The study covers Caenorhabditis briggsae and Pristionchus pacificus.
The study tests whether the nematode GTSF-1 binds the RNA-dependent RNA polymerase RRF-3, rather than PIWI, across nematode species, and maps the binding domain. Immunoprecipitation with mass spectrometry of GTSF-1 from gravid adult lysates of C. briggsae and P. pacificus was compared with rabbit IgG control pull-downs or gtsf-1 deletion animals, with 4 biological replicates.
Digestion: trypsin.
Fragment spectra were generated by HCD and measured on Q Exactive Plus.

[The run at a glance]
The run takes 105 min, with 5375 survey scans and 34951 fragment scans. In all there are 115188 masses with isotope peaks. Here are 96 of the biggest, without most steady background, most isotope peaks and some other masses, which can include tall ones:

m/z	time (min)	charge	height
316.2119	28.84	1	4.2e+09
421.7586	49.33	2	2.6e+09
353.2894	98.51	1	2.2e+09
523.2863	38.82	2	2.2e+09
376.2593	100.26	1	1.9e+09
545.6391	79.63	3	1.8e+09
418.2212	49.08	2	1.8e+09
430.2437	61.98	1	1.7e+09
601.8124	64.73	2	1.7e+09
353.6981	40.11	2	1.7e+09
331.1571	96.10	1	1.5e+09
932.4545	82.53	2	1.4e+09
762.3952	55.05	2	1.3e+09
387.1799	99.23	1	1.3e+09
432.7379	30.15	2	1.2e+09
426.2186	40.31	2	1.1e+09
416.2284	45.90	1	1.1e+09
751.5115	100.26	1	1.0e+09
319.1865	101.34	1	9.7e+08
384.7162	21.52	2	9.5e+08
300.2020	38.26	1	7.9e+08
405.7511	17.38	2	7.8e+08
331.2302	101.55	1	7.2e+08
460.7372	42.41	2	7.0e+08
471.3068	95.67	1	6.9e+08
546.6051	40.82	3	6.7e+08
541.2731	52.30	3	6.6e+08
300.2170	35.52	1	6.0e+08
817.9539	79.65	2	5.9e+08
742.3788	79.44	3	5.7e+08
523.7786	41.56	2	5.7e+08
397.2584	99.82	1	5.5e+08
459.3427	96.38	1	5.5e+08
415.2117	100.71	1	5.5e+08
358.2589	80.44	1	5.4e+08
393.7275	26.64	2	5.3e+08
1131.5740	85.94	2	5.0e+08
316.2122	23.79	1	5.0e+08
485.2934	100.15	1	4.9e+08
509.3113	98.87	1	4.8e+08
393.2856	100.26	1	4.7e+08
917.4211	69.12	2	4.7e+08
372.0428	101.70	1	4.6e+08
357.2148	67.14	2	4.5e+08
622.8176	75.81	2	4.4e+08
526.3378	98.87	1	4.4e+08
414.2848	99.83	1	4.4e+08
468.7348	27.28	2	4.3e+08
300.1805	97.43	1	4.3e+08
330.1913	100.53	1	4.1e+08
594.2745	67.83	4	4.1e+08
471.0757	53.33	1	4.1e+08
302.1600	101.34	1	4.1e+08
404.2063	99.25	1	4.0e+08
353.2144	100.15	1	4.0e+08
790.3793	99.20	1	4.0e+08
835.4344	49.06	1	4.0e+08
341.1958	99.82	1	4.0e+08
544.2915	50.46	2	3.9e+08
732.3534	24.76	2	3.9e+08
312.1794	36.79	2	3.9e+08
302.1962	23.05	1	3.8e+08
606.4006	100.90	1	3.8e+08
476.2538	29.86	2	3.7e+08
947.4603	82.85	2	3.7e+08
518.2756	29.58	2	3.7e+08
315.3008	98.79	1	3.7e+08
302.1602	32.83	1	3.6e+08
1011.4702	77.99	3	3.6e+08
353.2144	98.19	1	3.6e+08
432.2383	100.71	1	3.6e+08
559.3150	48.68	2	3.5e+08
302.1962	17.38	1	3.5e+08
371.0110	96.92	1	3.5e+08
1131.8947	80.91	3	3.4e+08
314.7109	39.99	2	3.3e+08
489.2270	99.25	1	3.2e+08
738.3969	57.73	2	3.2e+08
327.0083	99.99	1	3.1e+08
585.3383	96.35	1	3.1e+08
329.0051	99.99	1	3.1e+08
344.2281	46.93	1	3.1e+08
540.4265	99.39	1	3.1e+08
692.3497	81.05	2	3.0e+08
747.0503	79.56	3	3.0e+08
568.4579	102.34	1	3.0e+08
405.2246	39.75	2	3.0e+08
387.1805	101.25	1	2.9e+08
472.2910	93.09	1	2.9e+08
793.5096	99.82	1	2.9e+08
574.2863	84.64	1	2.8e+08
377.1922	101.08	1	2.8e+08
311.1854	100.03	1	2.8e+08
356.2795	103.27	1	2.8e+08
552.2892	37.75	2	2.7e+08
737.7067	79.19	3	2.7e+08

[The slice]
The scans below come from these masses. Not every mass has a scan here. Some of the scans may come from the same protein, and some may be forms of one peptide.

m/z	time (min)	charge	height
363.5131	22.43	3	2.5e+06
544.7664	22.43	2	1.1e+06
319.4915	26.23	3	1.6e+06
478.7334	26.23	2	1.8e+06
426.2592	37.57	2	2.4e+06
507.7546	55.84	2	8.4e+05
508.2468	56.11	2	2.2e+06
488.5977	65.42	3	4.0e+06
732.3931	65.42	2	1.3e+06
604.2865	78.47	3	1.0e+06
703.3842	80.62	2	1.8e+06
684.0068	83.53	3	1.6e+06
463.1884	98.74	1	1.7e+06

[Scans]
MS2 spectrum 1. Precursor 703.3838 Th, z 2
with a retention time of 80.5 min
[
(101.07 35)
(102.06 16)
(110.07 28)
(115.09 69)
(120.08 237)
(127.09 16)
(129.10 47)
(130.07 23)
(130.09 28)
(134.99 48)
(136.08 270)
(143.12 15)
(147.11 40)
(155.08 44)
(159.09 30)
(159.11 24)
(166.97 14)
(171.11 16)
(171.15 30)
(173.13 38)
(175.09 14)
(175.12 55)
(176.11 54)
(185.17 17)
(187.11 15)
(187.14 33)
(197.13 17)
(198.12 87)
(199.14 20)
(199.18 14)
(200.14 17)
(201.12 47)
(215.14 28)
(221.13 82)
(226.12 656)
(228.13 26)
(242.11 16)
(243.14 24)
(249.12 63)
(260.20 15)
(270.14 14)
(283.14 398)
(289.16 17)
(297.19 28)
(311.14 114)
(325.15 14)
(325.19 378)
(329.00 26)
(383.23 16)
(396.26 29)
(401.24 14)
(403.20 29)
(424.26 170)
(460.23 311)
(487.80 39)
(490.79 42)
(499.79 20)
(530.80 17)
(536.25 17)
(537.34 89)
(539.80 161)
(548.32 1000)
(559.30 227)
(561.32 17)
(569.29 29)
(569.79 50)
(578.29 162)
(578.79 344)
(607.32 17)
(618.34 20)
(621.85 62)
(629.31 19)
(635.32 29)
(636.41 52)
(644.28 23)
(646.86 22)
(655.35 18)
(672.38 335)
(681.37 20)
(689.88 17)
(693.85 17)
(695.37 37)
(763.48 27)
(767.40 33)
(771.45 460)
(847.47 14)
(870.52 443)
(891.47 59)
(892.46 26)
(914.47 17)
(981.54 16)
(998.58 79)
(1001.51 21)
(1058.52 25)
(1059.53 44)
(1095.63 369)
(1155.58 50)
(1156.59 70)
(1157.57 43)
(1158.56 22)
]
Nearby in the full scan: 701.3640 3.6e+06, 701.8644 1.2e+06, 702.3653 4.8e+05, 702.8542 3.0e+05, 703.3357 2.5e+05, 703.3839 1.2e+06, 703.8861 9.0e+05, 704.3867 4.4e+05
Peptide: YFPQVVLVGNNR
Confidence in the match: near certain, 99%
Peak annotations: {"101.07": "imm. Q", "120.08": "imm. F", "136.08": "imm. Y", "171.15": "VV-28 internal", "175.12": "y1", "198.12": "PQ-28 internal", "199.14": "VV internal", "200.14": "QV-28 internal", "226.12": "PQ internal", "228.13": "QV internal", "283.14": "a2", "289.16": "y2", "311.14": "b2", "325.19": "PQV internal", "403.20": "y3", "424.26": "PQVV internal", "460.23": "y4", "499.79": "y9^2", "536.25": "b4", "537.34": "PQVVL internal", "539.80": "y10-17^2", "548.32": "y10^2", "559.30": "y5", "607.32": "a5", "621.85": "y11^2", "635.32": "b5", "636.41": "PQVVLV internal", "672.38": "y6", "771.45": "y7", "847.47": "b7", "870.52": "y8", "981.54": "y9-17", "998.58": "y9", "1095.63": "y10"}

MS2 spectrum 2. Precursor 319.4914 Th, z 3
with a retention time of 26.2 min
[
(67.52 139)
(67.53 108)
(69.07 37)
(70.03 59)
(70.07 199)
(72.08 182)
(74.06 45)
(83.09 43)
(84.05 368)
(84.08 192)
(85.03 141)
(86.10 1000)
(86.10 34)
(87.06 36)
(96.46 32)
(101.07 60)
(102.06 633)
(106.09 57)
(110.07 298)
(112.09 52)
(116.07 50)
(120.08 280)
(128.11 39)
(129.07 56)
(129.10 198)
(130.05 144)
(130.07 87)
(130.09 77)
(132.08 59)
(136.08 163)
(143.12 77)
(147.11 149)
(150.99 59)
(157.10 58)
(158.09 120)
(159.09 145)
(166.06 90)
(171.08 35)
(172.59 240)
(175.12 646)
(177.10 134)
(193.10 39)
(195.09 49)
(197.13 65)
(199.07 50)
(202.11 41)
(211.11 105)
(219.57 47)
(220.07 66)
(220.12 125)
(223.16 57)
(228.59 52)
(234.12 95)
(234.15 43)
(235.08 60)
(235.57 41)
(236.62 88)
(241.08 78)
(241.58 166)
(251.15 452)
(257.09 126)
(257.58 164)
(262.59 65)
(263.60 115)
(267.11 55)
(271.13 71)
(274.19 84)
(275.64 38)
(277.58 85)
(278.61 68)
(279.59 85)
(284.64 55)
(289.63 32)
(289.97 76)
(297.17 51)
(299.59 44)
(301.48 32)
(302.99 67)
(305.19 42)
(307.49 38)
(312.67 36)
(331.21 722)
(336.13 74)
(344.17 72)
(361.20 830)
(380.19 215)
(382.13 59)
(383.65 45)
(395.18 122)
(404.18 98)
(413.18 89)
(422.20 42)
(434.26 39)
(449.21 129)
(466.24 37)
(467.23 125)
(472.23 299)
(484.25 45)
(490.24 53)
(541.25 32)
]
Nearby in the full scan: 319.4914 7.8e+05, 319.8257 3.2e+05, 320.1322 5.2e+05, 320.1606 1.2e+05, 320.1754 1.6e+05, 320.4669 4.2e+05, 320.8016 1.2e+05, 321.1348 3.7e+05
Peptide: LHESEWR
Confidence in the match: very likely, 95%
Peak annotations: {"84.05": "imm. E-18", "86.10": "imm. L/I", "102.06": "imm. E", "110.07": "imm. H", "112.09": "imm. R-17", "158.09": "y1-17", "159.09": "imm. W", "172.59": "y2-17^2", "175.12": "y1", "193.10": "y4^3", "223.16": "a2", "236.62": "y3-18^2", "251.15": "b2", "289.63": "b5-18^2", "344.17": "y2-17", "361.20": "y2", "380.19": "b3", "413.18": "y6-18^2", "422.20": "y6^2", "449.21": "b4-18", "467.23": "b4", "472.23": "y3-18", "490.24": "y3"}

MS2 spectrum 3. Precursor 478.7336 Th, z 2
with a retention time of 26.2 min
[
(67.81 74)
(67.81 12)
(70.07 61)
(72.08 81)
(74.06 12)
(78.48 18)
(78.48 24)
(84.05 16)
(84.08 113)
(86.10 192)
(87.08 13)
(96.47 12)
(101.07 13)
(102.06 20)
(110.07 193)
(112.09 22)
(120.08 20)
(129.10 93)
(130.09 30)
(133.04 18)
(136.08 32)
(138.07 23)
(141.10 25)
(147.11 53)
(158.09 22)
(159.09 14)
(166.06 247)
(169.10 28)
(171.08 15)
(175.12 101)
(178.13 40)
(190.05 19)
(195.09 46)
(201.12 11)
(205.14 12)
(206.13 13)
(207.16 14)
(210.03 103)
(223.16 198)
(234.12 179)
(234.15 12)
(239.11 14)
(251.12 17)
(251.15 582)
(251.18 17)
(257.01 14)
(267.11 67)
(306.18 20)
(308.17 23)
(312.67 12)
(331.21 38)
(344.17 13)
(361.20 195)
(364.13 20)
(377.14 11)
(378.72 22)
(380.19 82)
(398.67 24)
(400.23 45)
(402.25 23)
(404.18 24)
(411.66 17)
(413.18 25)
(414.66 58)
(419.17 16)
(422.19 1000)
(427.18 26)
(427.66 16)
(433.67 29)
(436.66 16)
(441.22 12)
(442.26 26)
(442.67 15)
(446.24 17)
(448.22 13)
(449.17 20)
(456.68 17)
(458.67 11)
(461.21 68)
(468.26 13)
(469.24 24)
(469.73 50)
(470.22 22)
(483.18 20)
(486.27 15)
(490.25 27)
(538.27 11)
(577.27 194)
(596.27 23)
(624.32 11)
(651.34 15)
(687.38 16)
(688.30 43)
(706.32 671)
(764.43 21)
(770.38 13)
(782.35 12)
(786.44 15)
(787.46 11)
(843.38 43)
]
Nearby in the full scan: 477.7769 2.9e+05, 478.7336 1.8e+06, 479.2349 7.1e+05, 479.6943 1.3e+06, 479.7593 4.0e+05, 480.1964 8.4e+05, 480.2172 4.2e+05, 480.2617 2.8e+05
The same neutral mass as scan 2, in a different charge state and at about the same time. Shared peaks include that scan's b2, b3, y1, y2, y3 and y6^2.
Peptide: LHESEWR
Confidence in the match: very likely, 95%
Peak annotations: {"84.05": "imm. E-18", "86.10": "imm. L/I", "102.06": "imm. E", "110.07": "imm. H", "112.09": "imm. R-17", "158.09": "y1-17", "159.09": "imm. W", "175.12": "y1", "223.16": "a2", "239.11": "HE-28 internal", "251.15": "b2", "267.11": "HE internal", "344.17": "y2-17", "361.20": "y2", "380.19": "b3", "413.18": "y6-18^2", "422.19": "y6^2", "469.73": "precursor-18^2", "470.22": "precursor-17^2", "483.18": "HESE internal", "490.25": "y3", "577.27": "y4", "596.27": "b5", "706.32": "y5", "782.35": "b6", "843.38": "y6"}

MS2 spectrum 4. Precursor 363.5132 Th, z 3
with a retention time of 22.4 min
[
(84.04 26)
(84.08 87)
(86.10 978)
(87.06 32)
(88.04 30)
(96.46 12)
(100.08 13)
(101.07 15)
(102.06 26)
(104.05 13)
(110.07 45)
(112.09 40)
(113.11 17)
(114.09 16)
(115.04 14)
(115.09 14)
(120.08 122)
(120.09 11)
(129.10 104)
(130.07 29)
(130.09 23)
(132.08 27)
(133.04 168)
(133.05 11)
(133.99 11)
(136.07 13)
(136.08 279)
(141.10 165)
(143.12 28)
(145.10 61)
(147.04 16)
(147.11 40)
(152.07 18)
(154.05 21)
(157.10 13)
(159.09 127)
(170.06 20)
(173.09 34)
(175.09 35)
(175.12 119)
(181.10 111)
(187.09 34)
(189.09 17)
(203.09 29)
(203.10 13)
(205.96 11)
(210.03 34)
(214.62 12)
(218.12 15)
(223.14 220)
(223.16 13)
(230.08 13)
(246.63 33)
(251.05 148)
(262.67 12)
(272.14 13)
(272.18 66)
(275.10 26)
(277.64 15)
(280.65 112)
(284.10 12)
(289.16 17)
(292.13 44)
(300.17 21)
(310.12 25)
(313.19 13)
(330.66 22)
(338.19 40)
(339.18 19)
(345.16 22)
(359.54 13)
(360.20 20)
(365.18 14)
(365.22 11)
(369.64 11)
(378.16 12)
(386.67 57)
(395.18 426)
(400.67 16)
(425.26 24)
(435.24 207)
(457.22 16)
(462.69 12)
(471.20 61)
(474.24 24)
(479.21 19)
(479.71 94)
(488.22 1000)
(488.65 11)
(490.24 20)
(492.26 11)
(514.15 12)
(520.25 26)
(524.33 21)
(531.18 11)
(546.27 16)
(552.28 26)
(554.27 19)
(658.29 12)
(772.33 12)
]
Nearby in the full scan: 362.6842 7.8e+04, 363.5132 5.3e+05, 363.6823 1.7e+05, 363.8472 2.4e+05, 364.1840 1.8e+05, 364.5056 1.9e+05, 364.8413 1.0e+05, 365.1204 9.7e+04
Peptide: IWNDDNRR
Confidence in the match: likely, 65%
Peak annotations: {"86.10": "imm. L/I", "87.06": "imm. N", "88.04": "imm. D", "112.09": "imm. R-17", "159.09": "imm. W", "175.12": "y1", "214.62": "y3-17^2", "223.14": "y3^2", "230.08": "ND internal", "272.14": "y4-17^2", "272.18": "a2", "280.65": "y4^2", "300.17": "b2", "386.67": "y6-17^2", "395.18": "y6^2", "479.21": "y7-18^2", "479.71": "y7-17^2", "488.22": "y7^2", "531.18": "WNDD internal", "658.29": "y5-17", "772.33": "y6-17"}

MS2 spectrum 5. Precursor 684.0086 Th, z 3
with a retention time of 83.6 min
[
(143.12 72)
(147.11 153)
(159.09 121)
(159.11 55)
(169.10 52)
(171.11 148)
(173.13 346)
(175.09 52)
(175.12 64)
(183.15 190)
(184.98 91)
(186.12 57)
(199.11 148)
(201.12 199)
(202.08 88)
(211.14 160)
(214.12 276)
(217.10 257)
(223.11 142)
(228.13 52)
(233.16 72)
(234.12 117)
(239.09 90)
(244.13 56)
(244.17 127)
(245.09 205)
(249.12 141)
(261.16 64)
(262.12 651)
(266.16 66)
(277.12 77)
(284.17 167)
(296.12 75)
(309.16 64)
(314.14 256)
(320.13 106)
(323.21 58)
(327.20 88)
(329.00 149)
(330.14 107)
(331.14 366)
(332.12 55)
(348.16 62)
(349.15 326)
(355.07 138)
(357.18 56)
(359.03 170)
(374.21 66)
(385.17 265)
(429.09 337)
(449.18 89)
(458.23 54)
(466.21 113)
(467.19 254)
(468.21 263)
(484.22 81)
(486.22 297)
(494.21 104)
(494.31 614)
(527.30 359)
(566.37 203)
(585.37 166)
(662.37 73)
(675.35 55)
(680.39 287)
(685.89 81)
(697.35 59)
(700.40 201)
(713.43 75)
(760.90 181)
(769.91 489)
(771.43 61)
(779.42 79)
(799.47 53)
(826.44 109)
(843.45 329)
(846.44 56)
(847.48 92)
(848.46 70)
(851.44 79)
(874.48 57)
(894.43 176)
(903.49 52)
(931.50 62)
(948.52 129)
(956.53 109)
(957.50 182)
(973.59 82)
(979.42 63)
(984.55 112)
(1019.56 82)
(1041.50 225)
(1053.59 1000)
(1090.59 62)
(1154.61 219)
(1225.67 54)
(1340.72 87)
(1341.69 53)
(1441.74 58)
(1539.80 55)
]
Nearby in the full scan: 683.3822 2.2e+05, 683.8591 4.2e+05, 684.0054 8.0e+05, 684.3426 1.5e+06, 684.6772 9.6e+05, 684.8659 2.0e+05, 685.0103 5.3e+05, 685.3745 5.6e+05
Peptide: FNSYPTDATPLYWPLHK
Confidence in the match: near certain, 99%
Peak annotations: {"147.11": "y1", "159.09": "imm. W", "171.11": "PT-28 internal", "183.15": "PL-28 internal", "199.11": "PT internal", "202.08": "NS internal", "211.14": "PL internal", "234.12": "a2", "245.09": "b2-17", "262.12": "b2", "266.16": "y2-18", "284.17": "y2", "296.12": "PTD-18 internal", "314.14": "PTD internal", "330.14": "SYP-18 internal", "331.14": "b3-18", "332.12": "b3-17", "348.16": "SYP internal", "349.15": "b3", "385.17": "PTDA internal", "486.22": "PTDAT internal", "494.21": "b4-18", "494.31": "y4", "527.30": "y8^2", "680.39": "y5", "760.90": "y13-18^2", "769.91": "y13^2", "843.45": "y6", "851.44": "y14^2", "956.53": "y7", "979.42": "b9-18", "1053.59": "y8", "1225.67": "y10", "1441.74": "y12"}

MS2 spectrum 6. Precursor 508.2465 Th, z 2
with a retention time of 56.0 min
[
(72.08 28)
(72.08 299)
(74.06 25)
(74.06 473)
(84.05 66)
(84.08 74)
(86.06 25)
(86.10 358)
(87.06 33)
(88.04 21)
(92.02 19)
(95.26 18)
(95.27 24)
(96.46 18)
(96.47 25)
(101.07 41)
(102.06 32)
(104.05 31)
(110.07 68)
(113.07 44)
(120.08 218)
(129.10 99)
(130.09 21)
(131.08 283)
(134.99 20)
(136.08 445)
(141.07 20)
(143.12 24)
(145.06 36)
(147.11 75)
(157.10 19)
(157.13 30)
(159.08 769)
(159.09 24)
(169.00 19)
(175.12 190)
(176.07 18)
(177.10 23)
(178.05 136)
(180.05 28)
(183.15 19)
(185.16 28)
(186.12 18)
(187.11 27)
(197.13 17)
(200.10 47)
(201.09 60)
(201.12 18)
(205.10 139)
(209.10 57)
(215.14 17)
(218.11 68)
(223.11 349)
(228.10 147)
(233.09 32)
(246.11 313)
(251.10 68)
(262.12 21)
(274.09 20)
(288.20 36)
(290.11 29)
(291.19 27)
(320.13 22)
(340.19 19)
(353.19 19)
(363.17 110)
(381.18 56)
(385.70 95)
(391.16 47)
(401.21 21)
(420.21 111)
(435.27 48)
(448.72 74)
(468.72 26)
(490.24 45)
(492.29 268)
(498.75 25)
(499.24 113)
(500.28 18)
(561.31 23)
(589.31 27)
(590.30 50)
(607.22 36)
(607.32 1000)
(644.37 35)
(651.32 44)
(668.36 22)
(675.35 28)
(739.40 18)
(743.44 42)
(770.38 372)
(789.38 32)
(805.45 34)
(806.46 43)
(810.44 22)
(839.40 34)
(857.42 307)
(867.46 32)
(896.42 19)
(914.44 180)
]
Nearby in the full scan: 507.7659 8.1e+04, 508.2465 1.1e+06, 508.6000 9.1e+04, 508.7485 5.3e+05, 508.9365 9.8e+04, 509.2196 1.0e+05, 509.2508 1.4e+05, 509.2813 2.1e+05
Peptide: TGSYN[Deamidated]GFLR
Confidence in the match: near certain, 99%
Peak annotations: {"74.06": "a1", "86.10": "imm. L/I", "120.08": "imm. F", "131.08": "a2", "136.08": "imm. Y", "141.07": "b2-18", "145.06": "GS internal", "159.08": "b2", "175.12": "y1", "177.10": "GF-28 internal", "205.10": "GF internal", "218.11": "a3", "223.11": "SY-28 internal", "228.10": "b3-18", "233.09": "SY-18 internal", "246.11": "b3", "251.10": "SY internal", "288.20": "y2", "320.13": "N[Deamidated]GF internal", "385.70": "y6^2", "391.16": "b4-18", "420.21": "y7-18^2", "435.27": "y3", "448.72": "y8-18^2", "492.29": "y4", "499.24": "precursor-18^2", "590.30": "y5-17", "607.32": "y5", "770.38": "y6", "839.40": "y7-18", "857.42": "y7", "896.42": "y8-18", "914.44": "y8"}

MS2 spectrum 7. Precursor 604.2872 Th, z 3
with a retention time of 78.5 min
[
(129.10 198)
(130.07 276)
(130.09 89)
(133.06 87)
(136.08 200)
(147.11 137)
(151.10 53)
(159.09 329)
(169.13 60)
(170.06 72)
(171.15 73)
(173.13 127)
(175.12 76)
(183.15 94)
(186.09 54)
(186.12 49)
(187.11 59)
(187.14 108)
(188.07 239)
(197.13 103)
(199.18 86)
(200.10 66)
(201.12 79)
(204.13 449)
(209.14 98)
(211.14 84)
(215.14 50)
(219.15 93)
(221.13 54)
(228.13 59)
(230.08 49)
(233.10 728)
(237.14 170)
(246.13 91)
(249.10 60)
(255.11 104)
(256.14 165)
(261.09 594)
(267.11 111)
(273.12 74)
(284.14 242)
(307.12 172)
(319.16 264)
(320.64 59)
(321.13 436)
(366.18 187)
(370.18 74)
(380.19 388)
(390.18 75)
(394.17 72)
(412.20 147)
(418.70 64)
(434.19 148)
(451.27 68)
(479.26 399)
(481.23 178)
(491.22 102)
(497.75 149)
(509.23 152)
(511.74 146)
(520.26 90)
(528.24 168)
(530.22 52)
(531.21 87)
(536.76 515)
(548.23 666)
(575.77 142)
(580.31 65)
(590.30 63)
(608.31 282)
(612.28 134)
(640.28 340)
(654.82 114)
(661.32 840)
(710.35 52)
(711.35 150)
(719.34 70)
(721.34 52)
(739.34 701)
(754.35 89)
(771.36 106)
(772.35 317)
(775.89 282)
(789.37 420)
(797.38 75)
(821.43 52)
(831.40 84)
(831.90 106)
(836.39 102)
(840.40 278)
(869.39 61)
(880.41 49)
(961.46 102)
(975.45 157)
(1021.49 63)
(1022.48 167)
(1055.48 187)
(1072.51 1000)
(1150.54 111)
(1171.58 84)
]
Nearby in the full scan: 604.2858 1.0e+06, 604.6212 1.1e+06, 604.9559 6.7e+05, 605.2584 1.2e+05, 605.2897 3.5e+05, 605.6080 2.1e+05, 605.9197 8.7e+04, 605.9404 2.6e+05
Peptide: MELEHVPWQINDDGK
Confidence in the match: near certain, 99%
Peak annotations: {"129.10": "y1-18", "130.09": "y1-17", "147.11": "y1", "159.09": "imm. W", "169.13": "VP-28 internal", "186.12": "y2-18", "187.11": "y2-17", "197.13": "VP internal", "204.13": "y2", "209.14": "HV-28 internal", "228.13": "IN internal", "230.08": "ND internal", "233.10": "a2", "237.14": "HV internal", "249.10": "EH-18 internal", "256.14": "PW-28 internal", "261.09": "b2", "267.11": "EH internal", "284.14": "PW internal", "319.16": "y3", "320.64": "b5^2", "366.18": "EHV internal", "370.18": "b6^2", "380.19": "LEH internal", "412.20": "PWQ internal", "418.70": "b7^2", "434.19": "y4", "479.26": "LEHV internal", "509.23": "ELEH internal", "511.74": "b8^2", "528.24": "y9-17^2", "530.22": "y5-18", "531.21": "y5-17", "536.76": "y9^2", "548.23": "y5", "575.77": "b9^2", "612.28": "a5", "640.28": "b5", "654.82": "y11^2", "661.32": "y6", "711.35": "a6", "719.34": "y12^2", "721.34": "b6-18", "739.34": "b6", "754.35": "PWQIND internal", "771.36": "y7-18", "772.35": "y7-17", "775.89": "y13^2", "789.37": "y7", "831.40": "y14-18^2", "831.90": "y14-18^2 M+1", "836.39": "b7", "840.40": "y14^2", "975.45": "y8", "1022.48": "b8", "1055.48": "y9-17", "1072.51": "y9", "1150.54": "b9", "1171.58": "y10"}

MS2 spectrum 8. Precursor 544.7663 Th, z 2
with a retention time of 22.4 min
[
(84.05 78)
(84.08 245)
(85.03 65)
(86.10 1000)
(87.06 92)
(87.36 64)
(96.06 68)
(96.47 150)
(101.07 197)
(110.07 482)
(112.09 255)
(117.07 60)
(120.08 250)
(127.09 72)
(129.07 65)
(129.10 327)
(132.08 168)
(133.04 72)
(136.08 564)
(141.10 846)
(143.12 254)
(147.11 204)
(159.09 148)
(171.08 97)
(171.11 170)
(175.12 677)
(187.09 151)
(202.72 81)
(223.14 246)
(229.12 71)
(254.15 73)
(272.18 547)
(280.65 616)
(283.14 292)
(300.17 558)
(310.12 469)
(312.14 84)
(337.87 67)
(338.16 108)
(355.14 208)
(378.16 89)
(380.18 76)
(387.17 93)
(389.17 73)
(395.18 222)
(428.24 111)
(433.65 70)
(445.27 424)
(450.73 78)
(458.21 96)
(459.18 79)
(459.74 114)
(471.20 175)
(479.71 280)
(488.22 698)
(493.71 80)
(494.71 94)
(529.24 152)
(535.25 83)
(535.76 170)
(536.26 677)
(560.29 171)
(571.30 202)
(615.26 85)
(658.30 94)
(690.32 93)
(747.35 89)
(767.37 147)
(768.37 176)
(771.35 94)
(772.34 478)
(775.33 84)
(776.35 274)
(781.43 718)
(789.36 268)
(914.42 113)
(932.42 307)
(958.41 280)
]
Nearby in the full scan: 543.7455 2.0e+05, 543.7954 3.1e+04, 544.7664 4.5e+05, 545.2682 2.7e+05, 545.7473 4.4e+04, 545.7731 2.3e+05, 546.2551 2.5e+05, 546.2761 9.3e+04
Peptide: IWNDDNRR
Confidence in the match: very likely, 95%
Peak annotations: {"86.10": "imm. L/I", "87.06": "imm. N", "112.09": "imm. R-17", "159.09": "imm. W", "175.12": "y1", "272.18": "a2", "280.65": "y4^2", "300.17": "b2", "338.16": "y5^2", "395.18": "y6^2", "428.24": "y3-17", "445.27": "y3", "479.71": "y7-17^2", "488.22": "y7^2", "529.24": "b4", "535.76": "precursor-18^2", "536.26": "precursor-17^2", "560.29": "y4", "771.35": "y6-18", "772.34": "y6-17", "789.36": "y6", "914.42": "b7", "958.41": "y7-17"}

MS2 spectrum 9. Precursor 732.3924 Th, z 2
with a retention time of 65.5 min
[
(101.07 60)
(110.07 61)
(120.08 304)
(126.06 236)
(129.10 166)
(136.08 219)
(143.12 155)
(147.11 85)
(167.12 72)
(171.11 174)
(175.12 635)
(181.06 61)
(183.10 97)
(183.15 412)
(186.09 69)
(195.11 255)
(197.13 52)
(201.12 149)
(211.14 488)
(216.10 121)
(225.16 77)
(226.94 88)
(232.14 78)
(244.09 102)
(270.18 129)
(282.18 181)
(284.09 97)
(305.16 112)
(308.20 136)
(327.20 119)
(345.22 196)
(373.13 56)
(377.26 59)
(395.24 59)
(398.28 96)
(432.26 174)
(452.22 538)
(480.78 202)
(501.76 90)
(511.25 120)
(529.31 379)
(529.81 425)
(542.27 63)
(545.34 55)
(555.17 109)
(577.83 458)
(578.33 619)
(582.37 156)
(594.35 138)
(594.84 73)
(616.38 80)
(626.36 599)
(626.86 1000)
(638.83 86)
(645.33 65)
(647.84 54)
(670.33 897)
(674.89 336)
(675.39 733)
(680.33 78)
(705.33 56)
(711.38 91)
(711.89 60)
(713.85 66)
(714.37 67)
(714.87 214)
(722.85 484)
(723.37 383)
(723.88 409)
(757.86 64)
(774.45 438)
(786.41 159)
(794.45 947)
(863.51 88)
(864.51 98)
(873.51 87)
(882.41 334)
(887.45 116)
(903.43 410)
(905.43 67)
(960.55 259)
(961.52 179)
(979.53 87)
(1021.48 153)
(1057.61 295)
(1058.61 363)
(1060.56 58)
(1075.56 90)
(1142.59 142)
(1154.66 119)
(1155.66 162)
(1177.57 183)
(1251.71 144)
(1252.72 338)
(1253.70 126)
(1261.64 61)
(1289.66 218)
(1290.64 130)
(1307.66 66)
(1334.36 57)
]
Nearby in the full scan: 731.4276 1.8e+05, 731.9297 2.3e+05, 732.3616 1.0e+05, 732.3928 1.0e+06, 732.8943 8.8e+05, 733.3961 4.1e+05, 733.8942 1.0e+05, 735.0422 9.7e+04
Peptide: GLVGVRPDGQYFR
Confidence in the match: near certain, 99%
Peak annotations: {"101.07": "imm. Q", "120.08": "imm. F", "136.08": "imm. Y", "143.12": "a2", "171.11": "b2", "175.12": "y1", "270.18": "b3", "305.16": "y2-17", "327.20": "b4", "511.25": "y8-17^2", "582.37": "b6", "638.83": "y11-17^2", "645.33": "b12^2", "670.33": "y5", "723.88": "precursor-17^2", "794.45": "b8", "882.41": "y7", "961.52": "b10-18", "979.53": "b10", "1021.48": "y8-17", "1142.59": "b11", "1177.57": "y10-17", "1289.66": "b12"}

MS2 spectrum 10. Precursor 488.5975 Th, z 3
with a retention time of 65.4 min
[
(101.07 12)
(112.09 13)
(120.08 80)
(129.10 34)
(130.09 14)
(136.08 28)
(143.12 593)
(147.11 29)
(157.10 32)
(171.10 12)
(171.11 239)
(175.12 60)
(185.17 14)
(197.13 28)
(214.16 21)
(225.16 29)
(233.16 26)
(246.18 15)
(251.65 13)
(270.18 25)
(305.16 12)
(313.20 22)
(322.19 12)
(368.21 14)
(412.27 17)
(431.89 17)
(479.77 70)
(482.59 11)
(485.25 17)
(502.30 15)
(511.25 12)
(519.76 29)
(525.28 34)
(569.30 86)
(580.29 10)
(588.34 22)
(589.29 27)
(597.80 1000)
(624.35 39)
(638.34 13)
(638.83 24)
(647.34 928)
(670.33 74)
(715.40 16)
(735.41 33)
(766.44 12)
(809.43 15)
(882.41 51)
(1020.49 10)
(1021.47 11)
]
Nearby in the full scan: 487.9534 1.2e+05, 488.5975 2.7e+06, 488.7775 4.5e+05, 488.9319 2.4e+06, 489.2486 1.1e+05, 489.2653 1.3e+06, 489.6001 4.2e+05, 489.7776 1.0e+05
Same neutral mass as scan 9, in a different charge state and at about the same time. Recurring here: that scan's b2, b3, y1, y5 and y7.
Peptide: GLVGVRPDGQYFR
Confidence in the match: near certain, 99%
Peak annotations: {"101.07": "imm. Q", "112.09": "imm. R-17", "120.08": "imm. F", "129.10": "VG-28 internal", "136.08": "imm. Y", "143.12": "a2", "157.10": "VG internal", "171.11": "b2", "175.12": "y1", "270.18": "b3", "305.16": "y2-17", "313.20": "GVR internal", "322.19": "y2", "412.27": "VGVR internal", "431.89": "y11^3", "482.59": "precursor-18^3", "485.25": "y3", "511.25": "y8-17^2", "519.76": "y8^2", "569.30": "y9^2", "589.29": "y10-17^2", "597.80": "y10^2", "638.34": "y11-18^2", "638.83": "y11-17^2", "647.34": "y11^2", "670.33": "y5", "882.41": "y7"}

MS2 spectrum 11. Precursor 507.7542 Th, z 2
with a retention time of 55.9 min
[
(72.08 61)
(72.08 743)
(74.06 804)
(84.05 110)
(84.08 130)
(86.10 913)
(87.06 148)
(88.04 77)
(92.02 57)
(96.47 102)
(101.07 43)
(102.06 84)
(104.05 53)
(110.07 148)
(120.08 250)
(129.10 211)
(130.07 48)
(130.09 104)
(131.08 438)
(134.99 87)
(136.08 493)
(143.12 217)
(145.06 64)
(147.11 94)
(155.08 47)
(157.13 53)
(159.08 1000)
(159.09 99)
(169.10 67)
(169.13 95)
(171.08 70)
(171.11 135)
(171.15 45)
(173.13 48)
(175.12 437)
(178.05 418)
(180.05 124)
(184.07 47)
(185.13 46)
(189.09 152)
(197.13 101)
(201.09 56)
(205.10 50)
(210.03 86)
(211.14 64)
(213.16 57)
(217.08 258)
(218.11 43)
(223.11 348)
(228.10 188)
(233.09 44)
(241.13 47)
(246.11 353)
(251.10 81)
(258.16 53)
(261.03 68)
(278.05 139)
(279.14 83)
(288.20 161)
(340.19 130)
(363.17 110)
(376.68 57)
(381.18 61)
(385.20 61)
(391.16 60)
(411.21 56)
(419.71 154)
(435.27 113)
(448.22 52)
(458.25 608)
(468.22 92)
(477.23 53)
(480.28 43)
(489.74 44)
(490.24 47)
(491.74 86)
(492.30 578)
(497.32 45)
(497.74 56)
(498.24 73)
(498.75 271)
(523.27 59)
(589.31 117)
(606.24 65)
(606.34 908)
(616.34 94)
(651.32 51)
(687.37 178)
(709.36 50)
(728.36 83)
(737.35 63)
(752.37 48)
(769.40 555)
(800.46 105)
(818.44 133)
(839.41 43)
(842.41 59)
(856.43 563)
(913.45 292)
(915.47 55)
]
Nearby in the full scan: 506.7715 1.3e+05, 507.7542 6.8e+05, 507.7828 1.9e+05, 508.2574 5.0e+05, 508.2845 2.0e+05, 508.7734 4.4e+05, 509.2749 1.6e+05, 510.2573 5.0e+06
Against scan 6, the neutral mass is about 0.98 Da lighter. Shared peaks include that scan's b2, b3, y1, y2, y3 and y4. Moved by the same mass, divided by the ion's charge: scan 6's y5 to 606.34, y6 to 769.40, y6^2 to 385.20, y7 to 856.43, y8 to 913.45.
Peptide: TGSYNGFLR
Confidence in the match: near certain, 99%
Peak annotations: {"74.06": "a1", "86.10": "imm. L/I", "87.06": "imm. N", "120.08": "imm. F", "131.08": "a2", "136.08": "imm. Y", "145.06": "GS internal", "159.08": "b2", "175.12": "y1", "205.10": "GF internal", "218.11": "a3", "223.11": "SY-28 internal", "228.10": "b3-18", "233.09": "SY-18 internal", "246.11": "b3", "251.10": "SY internal", "288.20": "y2", "385.20": "y6^2", "391.16": "b4-18", "419.71": "y7-18^2", "435.27": "y3", "448.22": "y8-18^2", "492.30": "y4", "498.75": "precursor-18^2", "589.31": "y5-17", "606.34": "y5", "752.37": "y6-17", "769.40": "y6", "839.41": "y7-17", "856.43": "y7", "913.45": "y8"}

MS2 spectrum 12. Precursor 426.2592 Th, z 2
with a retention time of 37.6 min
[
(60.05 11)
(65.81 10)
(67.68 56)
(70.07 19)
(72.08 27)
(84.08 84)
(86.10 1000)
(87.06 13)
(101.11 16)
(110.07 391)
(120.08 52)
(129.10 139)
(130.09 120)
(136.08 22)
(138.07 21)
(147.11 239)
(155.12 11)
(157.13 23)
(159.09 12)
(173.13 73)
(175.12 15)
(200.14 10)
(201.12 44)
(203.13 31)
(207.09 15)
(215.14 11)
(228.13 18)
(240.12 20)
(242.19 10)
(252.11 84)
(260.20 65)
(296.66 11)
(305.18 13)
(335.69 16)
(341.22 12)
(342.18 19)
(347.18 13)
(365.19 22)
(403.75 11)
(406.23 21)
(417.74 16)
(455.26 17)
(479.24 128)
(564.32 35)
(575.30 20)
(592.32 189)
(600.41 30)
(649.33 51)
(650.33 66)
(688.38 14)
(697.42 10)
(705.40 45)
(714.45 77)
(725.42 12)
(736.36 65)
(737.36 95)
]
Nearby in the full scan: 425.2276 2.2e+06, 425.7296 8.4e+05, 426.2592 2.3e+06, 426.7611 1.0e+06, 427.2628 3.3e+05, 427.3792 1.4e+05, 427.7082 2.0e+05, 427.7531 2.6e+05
Peptide: HNLNILK
Confidence in the match: near certain, 99%
Peak annotations: {"84.08": "imm. K-17", "86.10": "imm. L/I", "87.06": "imm. N", "101.11": "imm. K", "110.07": "imm. H", "129.10": "y1-18", "130.09": "y1-17", "147.11": "y1", "200.14": "NL-28 internal", "228.13": "NL internal", "240.12": "b4^2", "242.19": "y2-18", "252.11": "b2", "260.20": "y2", "296.66": "b5^2", "341.22": "LNI internal", "342.18": "NLN internal", "347.18": "b3-18", "365.19": "b3", "417.74": "precursor-17^2", "455.26": "NLNI internal", "479.24": "b4", "564.32": "a5", "575.30": "b5-17", "592.32": "b5", "600.41": "y5", "688.38": "b6-17", "697.42": "y6-17", "705.40": "b6", "714.45": "y6"}
Looks chimeric with: LSGWTSAK/2 at m/z 425.23, with b2 201.12, y3 305.18, y4 406.23, y6 649.33, y7 736.36

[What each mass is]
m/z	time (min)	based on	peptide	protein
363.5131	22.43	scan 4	IWNDDNRR (uncertain)	Lam-3 (A0A2A6BM23), if the peptide is right
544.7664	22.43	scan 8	IWNDDNRR	Lam-3 (A0A2A6BM23)
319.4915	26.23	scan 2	LHESEWR	Lam-3 (A0A2A6BM23)
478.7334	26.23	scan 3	LHESEWR	Lam-3 (A0A2A6BM23)
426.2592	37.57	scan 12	HNLNILK	Lam-3 (A0A2A6BM23)
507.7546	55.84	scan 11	TGSYNGFLR	Lam-3 (A0A2A6BM23)
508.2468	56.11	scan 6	TGSYN[Deamidated]GFLR	Lam-3 (A0A2A6BM23)
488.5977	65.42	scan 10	GLVGVRPDGQYFR	Lam-3 (A0A2A6BM23)
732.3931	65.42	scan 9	GLVGVRPDGQYFR	Lam-3 (A0A2A6BM23)
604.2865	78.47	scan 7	MELEHVPWQINDDGK	Lam-3 (A0A2A6BM23)
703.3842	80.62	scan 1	YFPQVVLVGNNR	Lam-3 (A0A2A6BM23)
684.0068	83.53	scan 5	FNSYPTDATPLYWPLHK	Lam-3 (A0A2A6BM23)
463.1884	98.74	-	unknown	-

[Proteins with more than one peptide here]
- Scans 1, 2, 3, 5, 6, 7, 8, 9, 10, 11 and 12: 8 peptides of Lam-3 (WBGene00109058, A0A2A6BM23, Pristionchus pacificus). These scans cover residues 949-955, 961-977, 984-992, 995-1042 and 1047-1053 of its 2969 residues. Scan 4 may belong here too.